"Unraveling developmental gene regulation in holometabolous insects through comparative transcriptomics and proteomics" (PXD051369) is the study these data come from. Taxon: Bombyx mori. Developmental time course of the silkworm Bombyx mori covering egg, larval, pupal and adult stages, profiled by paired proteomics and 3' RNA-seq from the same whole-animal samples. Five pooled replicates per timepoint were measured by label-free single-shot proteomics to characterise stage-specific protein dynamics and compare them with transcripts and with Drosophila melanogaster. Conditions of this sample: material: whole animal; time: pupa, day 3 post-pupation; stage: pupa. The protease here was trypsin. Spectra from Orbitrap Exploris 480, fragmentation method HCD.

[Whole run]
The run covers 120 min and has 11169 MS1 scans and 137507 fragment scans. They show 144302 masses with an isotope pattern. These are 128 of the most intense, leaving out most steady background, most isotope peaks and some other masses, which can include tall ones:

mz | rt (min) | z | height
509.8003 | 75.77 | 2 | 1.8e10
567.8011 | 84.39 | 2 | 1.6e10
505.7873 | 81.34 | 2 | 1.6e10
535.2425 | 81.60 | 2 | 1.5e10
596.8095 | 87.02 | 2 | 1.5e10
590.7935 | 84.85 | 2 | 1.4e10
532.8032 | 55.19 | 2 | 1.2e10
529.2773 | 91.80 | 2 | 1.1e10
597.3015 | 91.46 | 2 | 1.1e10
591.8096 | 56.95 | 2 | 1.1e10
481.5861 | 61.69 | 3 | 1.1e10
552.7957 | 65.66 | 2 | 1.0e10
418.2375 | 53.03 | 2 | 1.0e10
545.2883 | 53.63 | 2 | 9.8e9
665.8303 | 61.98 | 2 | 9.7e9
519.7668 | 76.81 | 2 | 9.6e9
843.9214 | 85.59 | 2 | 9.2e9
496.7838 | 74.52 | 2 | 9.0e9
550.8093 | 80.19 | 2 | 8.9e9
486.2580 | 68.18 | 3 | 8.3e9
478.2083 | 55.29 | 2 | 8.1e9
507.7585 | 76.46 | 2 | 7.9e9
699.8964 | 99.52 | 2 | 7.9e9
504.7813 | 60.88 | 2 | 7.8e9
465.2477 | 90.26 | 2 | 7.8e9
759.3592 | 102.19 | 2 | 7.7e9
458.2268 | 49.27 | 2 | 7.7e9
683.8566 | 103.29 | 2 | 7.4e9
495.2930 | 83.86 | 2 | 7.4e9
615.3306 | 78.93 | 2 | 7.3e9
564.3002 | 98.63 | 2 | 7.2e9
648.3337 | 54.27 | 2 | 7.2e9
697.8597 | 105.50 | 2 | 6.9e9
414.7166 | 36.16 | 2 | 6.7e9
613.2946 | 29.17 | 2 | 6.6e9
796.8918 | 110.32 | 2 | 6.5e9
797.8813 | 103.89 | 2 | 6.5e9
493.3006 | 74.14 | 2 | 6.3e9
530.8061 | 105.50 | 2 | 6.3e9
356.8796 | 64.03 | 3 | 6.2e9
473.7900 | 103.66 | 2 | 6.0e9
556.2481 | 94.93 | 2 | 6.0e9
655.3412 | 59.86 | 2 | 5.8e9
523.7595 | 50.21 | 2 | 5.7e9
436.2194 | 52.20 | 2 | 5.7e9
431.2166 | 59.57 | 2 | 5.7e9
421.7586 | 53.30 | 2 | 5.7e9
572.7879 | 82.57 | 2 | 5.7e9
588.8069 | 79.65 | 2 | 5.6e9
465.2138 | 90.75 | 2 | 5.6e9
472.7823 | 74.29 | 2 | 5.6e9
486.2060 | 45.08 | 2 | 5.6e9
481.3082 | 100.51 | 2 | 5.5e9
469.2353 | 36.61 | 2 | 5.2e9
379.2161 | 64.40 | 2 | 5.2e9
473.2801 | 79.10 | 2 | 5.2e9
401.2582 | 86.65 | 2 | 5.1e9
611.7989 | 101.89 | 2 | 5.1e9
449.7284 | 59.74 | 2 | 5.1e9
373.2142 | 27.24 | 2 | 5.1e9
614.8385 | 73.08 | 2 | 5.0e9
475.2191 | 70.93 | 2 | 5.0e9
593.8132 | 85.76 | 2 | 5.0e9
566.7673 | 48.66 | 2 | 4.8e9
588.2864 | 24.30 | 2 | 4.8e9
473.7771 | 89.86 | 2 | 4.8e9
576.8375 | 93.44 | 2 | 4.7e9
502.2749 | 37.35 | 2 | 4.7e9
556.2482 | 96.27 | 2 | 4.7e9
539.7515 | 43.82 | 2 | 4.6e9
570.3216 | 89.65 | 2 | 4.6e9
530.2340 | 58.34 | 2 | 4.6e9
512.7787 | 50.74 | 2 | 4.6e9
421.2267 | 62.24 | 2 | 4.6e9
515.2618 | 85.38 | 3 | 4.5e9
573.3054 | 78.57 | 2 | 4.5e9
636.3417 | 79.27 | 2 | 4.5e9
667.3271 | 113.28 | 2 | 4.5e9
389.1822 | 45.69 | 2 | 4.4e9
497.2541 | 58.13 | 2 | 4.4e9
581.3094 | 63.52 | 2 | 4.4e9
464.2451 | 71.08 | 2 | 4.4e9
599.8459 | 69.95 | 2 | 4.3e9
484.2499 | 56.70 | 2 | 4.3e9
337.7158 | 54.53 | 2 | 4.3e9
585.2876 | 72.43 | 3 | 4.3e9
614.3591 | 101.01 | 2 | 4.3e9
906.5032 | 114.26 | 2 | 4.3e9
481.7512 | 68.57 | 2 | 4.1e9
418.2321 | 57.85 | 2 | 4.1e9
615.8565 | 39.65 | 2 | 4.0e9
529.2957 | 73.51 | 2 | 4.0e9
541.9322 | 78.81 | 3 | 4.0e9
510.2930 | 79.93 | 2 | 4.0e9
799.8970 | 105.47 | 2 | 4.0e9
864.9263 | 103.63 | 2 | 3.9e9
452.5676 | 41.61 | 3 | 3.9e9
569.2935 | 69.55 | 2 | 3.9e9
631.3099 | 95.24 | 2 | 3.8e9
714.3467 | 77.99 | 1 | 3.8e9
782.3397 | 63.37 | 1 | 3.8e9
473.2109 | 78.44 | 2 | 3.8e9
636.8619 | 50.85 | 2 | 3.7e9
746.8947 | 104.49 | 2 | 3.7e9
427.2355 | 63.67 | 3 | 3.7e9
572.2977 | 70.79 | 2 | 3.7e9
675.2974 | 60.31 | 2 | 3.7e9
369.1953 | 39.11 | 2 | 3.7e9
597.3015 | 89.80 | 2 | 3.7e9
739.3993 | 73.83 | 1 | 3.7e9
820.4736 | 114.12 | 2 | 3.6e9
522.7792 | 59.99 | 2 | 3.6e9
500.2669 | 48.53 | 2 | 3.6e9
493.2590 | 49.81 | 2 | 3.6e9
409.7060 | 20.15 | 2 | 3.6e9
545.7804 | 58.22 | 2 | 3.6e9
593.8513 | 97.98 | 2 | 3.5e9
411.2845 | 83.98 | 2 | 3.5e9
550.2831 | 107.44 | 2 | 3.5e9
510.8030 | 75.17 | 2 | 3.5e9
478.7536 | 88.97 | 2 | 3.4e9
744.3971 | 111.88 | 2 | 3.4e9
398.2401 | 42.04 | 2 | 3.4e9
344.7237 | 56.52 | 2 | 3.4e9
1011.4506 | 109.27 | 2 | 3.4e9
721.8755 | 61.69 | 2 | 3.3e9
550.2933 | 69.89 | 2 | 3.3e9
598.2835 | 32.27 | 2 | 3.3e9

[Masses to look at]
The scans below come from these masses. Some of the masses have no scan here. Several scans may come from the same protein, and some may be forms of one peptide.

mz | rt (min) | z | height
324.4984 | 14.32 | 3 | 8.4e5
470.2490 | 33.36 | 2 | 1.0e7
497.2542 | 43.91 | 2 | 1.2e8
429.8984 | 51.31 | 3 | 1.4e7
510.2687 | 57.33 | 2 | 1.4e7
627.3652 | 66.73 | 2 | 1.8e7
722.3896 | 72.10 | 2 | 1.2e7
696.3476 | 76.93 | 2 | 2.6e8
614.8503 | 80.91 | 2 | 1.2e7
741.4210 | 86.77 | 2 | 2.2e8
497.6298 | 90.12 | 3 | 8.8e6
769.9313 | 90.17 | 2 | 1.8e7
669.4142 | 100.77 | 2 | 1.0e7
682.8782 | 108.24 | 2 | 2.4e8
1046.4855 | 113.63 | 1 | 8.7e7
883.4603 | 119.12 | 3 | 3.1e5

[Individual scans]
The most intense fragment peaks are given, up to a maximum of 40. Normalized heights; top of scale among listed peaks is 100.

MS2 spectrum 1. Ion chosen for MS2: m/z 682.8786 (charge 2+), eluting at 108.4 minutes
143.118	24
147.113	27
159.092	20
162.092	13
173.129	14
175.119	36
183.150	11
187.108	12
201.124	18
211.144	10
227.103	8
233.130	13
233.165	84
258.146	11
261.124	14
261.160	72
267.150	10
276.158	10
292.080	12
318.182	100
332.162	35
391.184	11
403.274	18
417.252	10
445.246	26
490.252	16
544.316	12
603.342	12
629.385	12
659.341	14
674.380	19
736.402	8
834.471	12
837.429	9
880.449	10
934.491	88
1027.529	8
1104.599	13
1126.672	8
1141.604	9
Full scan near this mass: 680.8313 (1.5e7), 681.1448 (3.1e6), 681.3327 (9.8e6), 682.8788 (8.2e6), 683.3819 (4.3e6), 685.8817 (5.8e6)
Fragment ions: 147.113 y1, 276.158 y2, 391.184 y3, 490.252 y4, 603.342 y5, 674.380 y6, 837.429 y7, 934.491 y8, 1104.599 y10, 261.160 b2, 318.182 b3, 258.146 y2-H2O, 233.165 a2, 183.150 internal-IP-CO, 211.144 internal-IP, 233.130 internal-PY-CO, 261.124 internal-PY, 332.162 internal-PYA, 445.246 internal-IPYA, 544.316 internal-PYALV, 659.341 internal-PYALVD
Hits:
1) FLGIPYALVDEK | 99%
Source protein: Carboxylic ester hydrolase (A0A8R2AJI1)

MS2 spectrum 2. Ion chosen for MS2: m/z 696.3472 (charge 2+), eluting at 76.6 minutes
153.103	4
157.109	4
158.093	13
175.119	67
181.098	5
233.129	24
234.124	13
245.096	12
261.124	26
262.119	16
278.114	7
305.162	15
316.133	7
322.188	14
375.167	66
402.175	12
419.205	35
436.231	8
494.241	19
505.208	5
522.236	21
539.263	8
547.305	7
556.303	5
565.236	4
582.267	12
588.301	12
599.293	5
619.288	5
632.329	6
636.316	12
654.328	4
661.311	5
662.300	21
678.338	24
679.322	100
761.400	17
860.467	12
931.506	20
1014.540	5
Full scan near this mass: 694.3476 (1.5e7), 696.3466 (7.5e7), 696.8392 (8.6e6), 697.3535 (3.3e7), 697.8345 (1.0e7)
Fragment ions: no ion series assigned
Hits: unknown

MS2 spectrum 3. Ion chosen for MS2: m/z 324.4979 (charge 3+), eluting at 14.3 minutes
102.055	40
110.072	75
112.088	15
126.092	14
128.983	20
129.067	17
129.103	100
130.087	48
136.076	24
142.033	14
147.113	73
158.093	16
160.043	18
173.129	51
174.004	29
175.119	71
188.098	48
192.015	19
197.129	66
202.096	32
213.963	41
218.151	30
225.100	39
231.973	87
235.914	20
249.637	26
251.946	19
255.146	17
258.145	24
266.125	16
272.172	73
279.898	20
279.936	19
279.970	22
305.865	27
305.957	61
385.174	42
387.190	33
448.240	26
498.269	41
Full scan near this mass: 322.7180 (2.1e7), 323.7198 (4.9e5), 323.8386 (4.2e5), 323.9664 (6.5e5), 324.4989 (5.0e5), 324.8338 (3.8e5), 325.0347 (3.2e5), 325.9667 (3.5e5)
Fragment ions: 175.119 y1, 272.172 y2, 498.269 y4, 249.637 y4^2, 266.125 b2, 202.096 b3^2, 158.093 y1-NH3, 255.146 y2-NH3, 385.174 b3-H2O, 102.055 immonium E, 110.072 immonium H, 112.088 immonium R-NH3
Hits:
1) HQHAPEPR | 99%
Source protein: LsmAD domain-containing protein (A0A8R2M2H2)

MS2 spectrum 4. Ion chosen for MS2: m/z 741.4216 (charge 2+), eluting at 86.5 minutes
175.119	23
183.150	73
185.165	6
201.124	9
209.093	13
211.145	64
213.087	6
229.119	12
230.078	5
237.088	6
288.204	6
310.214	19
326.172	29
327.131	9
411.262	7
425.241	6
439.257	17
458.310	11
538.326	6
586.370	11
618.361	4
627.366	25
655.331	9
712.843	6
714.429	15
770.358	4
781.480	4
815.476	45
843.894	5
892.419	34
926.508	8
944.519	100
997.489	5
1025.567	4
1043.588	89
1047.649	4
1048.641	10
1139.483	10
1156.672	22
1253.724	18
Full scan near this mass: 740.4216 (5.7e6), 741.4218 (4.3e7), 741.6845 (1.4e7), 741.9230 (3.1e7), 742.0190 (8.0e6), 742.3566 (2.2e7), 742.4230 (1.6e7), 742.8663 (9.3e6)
Fragment ions: 175.119 y1, 288.204 y2, 458.310 y4, 586.370 y5, 714.429 y6, 815.476 y7, 944.519 y8, 1043.588 y9, 1156.672 y10, 1253.724 y11, 627.366 y11^2, 229.119 b2, 326.172 b3, 439.257 b4, 538.326 b5, 926.508 y8-H2O, 618.361 y11-H2O^2, 201.124 a2, 411.262 a4, 183.150 internal-PL-CO, 211.145 internal-PL, 213.087 internal-DP, 310.214 internal-PLV, 425.241 internal-DPLV
Hits:
1) IDPLVETQQGLIR | 99%
Source protein: Carboxylic ester hydrolase (A0A8R2AJI1)

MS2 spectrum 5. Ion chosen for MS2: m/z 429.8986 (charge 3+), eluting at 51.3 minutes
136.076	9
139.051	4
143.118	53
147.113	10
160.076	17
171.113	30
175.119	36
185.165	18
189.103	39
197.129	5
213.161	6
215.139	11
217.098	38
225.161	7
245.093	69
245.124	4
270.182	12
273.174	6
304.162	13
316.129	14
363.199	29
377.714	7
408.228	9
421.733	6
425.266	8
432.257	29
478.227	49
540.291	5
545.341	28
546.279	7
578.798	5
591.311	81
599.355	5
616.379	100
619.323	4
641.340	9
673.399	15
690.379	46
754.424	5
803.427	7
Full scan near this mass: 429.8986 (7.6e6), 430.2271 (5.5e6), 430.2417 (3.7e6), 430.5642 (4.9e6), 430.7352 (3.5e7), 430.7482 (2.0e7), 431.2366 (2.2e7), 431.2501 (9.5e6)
Fragment ions: 175.119 y1, 304.162 y2, 546.279 y4, 803.427 y6, 578.798 y9-H2O^2, 215.139 a2
Hits:
1) IEELEKEIER | 90%
Source protein: Uncharacterized protein (A0A8R1WHJ2)

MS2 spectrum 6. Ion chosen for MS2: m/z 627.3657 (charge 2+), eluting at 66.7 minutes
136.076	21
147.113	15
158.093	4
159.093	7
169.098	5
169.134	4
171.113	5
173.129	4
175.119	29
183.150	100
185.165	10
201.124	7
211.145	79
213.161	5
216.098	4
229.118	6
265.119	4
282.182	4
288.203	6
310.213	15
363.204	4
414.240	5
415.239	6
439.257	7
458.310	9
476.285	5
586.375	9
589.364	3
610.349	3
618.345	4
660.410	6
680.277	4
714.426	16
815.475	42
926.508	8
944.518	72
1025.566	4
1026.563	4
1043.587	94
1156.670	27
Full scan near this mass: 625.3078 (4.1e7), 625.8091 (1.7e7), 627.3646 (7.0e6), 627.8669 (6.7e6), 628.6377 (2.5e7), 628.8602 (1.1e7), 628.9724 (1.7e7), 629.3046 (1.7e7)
Against scan 4, this peptide measures about 228.11 Da lighter. The peaks in common include scan 4's y2, y4, y5, y6, y7, y8, y9 and y10. Shifted by that mass: scan 4's b4 to 211.145 (b2 here), b5 to 310.213 (b3 here).
Fragment ions: 175.119 y1, 288.203 y2, 458.310 y4, 586.375 y5, 714.426 y6, 815.475 y7, 944.518 y8, 1043.587 y9, 1156.670 y10, 211.145 b2, 310.213 b3, 439.257 b4, 158.093 y1-NH3, 926.508 y8-H2O, 1026.563 y9-NH3, 183.150 a2, 171.113 internal-GL, 185.165 internal-LV-CO, 201.124 internal-VE-CO, 213.161 internal-LV, 229.118 internal-VE
Hits:
1) PLVETQQGLIR | 99%
Source protein: Carboxylic ester hydrolase (A0A8R2AJI1)

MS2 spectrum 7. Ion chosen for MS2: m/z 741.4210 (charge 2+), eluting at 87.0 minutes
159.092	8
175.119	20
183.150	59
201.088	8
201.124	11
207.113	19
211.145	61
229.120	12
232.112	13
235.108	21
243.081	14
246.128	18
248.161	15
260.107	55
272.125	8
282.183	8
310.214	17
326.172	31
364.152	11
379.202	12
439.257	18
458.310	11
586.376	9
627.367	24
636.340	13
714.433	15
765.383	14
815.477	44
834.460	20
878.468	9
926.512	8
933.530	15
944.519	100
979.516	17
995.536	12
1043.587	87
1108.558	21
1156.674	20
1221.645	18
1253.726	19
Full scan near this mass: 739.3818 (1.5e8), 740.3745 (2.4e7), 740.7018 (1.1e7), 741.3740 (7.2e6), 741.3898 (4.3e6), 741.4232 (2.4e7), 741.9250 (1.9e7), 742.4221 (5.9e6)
Same precursor as scan 4. The peaks in common include that scan's y5, y6, y7, y8, y9, y10, y11 and y11^2.
Fragment ions: 175.119 y1, 458.310 y4, 586.376 y5, 714.433 y6, 815.477 y7, 944.519 y8, 1043.587 y9, 1156.674 y10, 1253.726 y11, 627.367 y11^2, 229.120 b2, 326.172 b3, 439.257 b4, 926.512 y8-H2O, 878.468 b8-H2O, 201.124 a2, 183.150 internal-PL-CO, 211.145 internal-PL, 310.214 internal-PLV
Hits:
1) IDPLVETQQGLIR | 99%
Source protein: Carboxylic ester hydrolase (A0A8R2AJI1)
Probably co-isolated: VC[Carbamidomethyl]IETIESGIMTK (2+), giving 248.161 y2, 260.107 b2, 379.202 y3, 636.340 y6, 765.383 y7, 979.516 y9, 1108.558 y10, 1221.645 y11

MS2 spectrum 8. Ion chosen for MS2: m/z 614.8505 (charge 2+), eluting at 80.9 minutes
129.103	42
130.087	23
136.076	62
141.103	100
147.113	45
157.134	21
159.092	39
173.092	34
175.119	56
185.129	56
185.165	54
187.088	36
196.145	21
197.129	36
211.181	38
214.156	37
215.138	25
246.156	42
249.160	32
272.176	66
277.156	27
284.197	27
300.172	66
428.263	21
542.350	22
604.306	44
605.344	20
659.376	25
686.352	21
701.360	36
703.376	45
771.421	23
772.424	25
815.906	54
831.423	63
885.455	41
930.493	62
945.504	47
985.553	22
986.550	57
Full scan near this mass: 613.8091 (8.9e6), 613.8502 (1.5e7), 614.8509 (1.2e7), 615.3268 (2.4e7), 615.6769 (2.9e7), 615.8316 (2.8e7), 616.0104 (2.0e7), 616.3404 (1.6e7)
Fragment ions: 175.119 y1, 246.156 y2, 604.306 y6, 703.376 y7, 945.504 y9, 185.129 b2, 284.197 b3, 686.352 y7-NH3, 157.134 a2
Hits:
1) LAVLEVATADAR | 99%
Source protein: MATH domain-containing protein (100862758, A0A8R2QZC8)

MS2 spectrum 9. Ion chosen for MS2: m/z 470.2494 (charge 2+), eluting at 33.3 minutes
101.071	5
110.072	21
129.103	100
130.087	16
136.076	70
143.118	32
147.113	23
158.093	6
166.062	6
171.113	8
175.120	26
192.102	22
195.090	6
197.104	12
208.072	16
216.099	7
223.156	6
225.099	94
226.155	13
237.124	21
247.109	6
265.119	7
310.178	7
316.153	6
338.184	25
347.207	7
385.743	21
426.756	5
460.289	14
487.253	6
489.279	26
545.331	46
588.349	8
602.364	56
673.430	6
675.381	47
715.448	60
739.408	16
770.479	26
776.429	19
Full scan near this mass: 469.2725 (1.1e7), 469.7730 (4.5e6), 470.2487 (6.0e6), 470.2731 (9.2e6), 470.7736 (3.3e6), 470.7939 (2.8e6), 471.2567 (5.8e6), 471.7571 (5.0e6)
Fragment ions: 175.120 y1, 347.207 y3, 460.289 y4, 588.349 y5, 675.381 y6, 776.429 y7, 265.119 b2, 158.093 y1-NH3, 247.109 b2-H2O, 237.124 a2, 101.071 immonium Q, 136.076 immonium Y
Hits:
1) YTSQLTAR | 99%
Source protein: Uncharacterized protein (A0A8R1WHJ2)

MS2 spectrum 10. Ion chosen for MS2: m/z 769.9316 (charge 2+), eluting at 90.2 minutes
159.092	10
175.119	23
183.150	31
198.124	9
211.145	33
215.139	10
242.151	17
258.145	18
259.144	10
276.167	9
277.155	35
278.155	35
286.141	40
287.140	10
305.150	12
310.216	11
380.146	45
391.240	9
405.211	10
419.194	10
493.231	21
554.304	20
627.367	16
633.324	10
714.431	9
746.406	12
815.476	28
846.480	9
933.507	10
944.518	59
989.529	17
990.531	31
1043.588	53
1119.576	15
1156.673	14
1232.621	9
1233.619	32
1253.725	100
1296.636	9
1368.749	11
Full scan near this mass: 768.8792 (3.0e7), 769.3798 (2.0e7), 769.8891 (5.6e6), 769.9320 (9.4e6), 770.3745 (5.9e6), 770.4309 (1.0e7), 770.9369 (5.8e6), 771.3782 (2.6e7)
Compared with scan 4, this peptide measures about 57.02 Da heavier. Recurring here: that scan's y1, y6, y7, y8, y9, y10, y11 and y11^2. Moved by the same mass: that scan's b2 to 286.141.
Fragment ions: 175.119 y1, 714.431 y6, 815.476 y7, 944.518 y8, 1043.588 y9, 1156.673 y10, 1253.725 y11, 627.367 y11^2, 1368.749 y12, 286.141 b2, 258.145 a2, 183.150 internal-PL-CO, 211.145 internal-PL
Hits:
1) [Carbamidomethyl]-IDPLVETQQGLIR | 80%
2) another sequence or form | 20%
Source protein: Carboxylic ester hydrolase (A0A8R2AJI1), if the peptide is right

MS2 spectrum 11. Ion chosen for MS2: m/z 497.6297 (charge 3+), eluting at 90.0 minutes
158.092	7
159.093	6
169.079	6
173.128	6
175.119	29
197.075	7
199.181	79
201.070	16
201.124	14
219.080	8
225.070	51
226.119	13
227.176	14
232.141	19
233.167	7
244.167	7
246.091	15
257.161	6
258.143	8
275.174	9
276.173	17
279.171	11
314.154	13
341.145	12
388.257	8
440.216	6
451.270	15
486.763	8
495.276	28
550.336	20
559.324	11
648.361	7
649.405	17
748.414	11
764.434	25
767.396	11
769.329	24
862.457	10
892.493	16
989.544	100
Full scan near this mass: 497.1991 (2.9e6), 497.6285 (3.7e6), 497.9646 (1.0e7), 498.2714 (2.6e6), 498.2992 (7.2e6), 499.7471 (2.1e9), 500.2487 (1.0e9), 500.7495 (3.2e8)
Fragment ions: 175.119 y1, 451.270 y3, 550.336 y4, 649.405 y5, 764.434 y6, 892.493 y7, 989.544 y8, 495.276 y8^2, 559.324 y9^2, 227.176 b2, 158.092 y1-NH3, 486.763 y8-NH3^2, 199.181 a2, 226.119 internal-PQ, 276.173 internal-FK, 341.145 internal-PQD, 440.216 internal-PQDV
Hits:
1) LIFKPQDVVYIR | 99%
Source protein: LsmAD domain-containing protein (A0A8R2M2H2)

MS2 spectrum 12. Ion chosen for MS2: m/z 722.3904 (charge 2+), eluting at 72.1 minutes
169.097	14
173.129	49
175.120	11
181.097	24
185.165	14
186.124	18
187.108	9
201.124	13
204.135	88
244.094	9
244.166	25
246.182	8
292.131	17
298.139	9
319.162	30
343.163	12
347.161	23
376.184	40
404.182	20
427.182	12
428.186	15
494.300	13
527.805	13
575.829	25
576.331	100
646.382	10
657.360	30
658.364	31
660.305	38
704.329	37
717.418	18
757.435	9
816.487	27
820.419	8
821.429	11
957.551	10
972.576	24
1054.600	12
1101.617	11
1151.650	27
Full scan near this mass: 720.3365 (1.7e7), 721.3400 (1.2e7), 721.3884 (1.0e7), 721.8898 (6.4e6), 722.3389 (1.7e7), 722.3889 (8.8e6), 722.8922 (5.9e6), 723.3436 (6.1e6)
Fragment ions: 246.182 y2, 646.382 y6, 717.418 y7, 816.487 y8, 972.576 y10, 1101.617 y11, 343.163 b3, 187.108 a2
Hits:
1) VDQEGVVAVDSVVK | 90%
Source protein: LsmAD domain-containing protein (A0A8R2M2H2)

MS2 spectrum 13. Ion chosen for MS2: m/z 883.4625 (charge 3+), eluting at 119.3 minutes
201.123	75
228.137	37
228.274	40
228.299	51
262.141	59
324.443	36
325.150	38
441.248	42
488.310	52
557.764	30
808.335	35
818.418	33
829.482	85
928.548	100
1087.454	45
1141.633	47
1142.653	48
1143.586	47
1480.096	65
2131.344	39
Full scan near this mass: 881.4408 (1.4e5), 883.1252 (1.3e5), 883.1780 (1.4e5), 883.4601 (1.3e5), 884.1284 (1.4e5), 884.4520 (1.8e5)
Fragment ions: no ion series assigned
Hits: unidentified

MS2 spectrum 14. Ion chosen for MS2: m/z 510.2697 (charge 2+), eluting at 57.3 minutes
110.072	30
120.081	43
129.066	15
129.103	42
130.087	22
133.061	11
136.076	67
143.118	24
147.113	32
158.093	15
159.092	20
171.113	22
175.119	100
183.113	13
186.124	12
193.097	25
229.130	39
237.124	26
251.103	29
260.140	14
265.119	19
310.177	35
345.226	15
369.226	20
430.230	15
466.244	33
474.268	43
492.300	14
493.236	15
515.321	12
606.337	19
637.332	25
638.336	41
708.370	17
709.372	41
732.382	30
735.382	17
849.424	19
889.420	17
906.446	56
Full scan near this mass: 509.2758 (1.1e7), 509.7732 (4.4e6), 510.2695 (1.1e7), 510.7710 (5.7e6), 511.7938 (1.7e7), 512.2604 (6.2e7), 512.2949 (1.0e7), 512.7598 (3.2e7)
Fragment ions: 175.119 y1, 345.226 y3, 492.300 y4, 606.337 y5, 735.382 y6, 849.424 y7, 906.446 y8, 171.113 b2, 158.093 y1-NH3, 889.420 y8-NH3, 143.118 a2, 120.081 immonium F
Hits:
1) LGNENFGIR | 99%
Source protein: Transmembrane protein 177 (A0A8R2AH84)

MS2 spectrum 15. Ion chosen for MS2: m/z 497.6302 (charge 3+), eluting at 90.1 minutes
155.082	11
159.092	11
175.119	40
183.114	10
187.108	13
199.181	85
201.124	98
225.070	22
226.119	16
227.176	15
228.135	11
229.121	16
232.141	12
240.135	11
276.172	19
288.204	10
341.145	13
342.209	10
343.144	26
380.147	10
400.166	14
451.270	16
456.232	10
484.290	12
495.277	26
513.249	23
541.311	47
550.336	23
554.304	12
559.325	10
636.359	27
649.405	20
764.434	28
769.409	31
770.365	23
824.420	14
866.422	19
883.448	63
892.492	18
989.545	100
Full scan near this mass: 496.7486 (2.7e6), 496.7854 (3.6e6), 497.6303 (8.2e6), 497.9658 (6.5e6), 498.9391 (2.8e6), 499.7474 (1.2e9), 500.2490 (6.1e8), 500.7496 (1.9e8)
Same precursor as scan 11 and at about the same time. Shared peaks include that scan's y3, y4, y5, y6, y7, y8, y8^2 and y9^2.
Fragment ions: 175.119 y1, 288.204 y2, 451.270 y3, 550.336 y4, 649.405 y5, 764.434 y6, 892.492 y7, 989.545 y8, 495.277 y8^2, 559.325 y9^2, 227.176 b2, 199.181 a2, 341.145 internal-PQD
Hits:
1) LIFKPQDVVYIR | 99%
Source protein: LsmAD domain-containing protein (A0A8R2M2H2)

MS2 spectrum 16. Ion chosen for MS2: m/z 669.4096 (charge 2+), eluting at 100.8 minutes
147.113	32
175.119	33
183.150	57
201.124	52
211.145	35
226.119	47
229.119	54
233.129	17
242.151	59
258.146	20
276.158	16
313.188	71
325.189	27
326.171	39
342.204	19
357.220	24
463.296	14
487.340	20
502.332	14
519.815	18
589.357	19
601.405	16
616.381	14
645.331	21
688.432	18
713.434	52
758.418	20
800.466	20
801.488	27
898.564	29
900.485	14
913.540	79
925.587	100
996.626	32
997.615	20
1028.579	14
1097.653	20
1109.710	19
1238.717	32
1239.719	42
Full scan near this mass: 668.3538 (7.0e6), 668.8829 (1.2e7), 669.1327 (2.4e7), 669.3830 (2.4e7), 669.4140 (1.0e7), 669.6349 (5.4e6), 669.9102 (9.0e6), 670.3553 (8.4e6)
Fragment ions: 175.119 y1, 502.332 y4, 601.405 y5, 925.587 y8, 463.296 y8^2, 996.626 y9, 1109.710 y10, 229.119 b2, 342.204 b3, 201.124 a2, 325.189 internal-PNI
Hits:
1) EVIAPNIVLITR | 98%
Source protein: glutaminase (A0A8R2G9D4)
Probably co-isolated: IPPSDVKPYIPQVPLDLSPEAIKR (4+), giving 211.145 b2, 487.340 y4, 616.381 y5, 713.434 y6, 800.466 y7, 1028.579 y9, 1238.717 y11

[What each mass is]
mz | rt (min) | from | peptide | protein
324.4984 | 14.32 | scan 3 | HQHAPEPR | LsmAD domain-containing protein (A0A8R2M2H2)
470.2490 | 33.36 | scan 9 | YTSQLTAR | Uncharacterized protein (A0A8R1WHJ2)
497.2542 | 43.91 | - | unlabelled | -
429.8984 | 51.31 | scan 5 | IEELEKEIER | Uncharacterized protein (A0A8R1WHJ2)
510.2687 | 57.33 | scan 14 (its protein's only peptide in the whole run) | LGNENFGIR | Transmembrane protein 177 (A0A8R2AH84) (rests on one peptide)
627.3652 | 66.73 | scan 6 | PLVETQQGLIR | Carboxylic ester hydrolase (A0A8R2AJI1)
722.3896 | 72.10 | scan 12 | VDQEGVVAVDSVVK | LsmAD domain-containing protein (A0A8R2M2H2)
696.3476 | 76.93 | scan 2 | unlabelled | -
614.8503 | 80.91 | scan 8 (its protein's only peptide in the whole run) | LAVLEVATADAR | MATH domain-containing protein (A0A8R2QZC8) (rests on one peptide)
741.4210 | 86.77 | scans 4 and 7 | IDPLVETQQGLIR | Carboxylic ester hydrolase (A0A8R2AJI1)
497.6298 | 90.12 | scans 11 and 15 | LIFKPQDVVYIR | LsmAD domain-containing protein (A0A8R2M2H2)
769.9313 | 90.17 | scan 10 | [Carbamidomethyl]-IDPLVETQQGLIR (uncertain) | Carboxylic ester hydrolase (A0A8R2AJI1), if the peptide is right
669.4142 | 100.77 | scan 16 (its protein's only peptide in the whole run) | EVIAPNIVLITR | glutaminase (A0A8R2G9D4) (rests on one peptide)
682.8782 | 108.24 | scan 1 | FLGIPYALVDEK | Carboxylic ester hydrolase (A0A8R2AJI1)
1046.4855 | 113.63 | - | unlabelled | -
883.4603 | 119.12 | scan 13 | unlabelled | -

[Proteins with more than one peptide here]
- Scans 1, 4, 6 and 7: 3 peptides of Carboxylic ester hydrolase (A0A8R2AJI1). These scans cover residues 20-32 and 44-55 of its 534 residues. Scan 10 may belong here too.
- Scans 3, 11, 12 and 15: 3 peptides of LsmAD domain-containing protein (A0A8R2M2H2). These scans cover residues 73-86, 88-99 and 414-421 of its 884 residues.
- Scans 5 and 9: 2 peptides of Uncharacterized protein (A0A8R1WHJ2). These scans cover residues 140-147 and 151-160 of its 229 residues.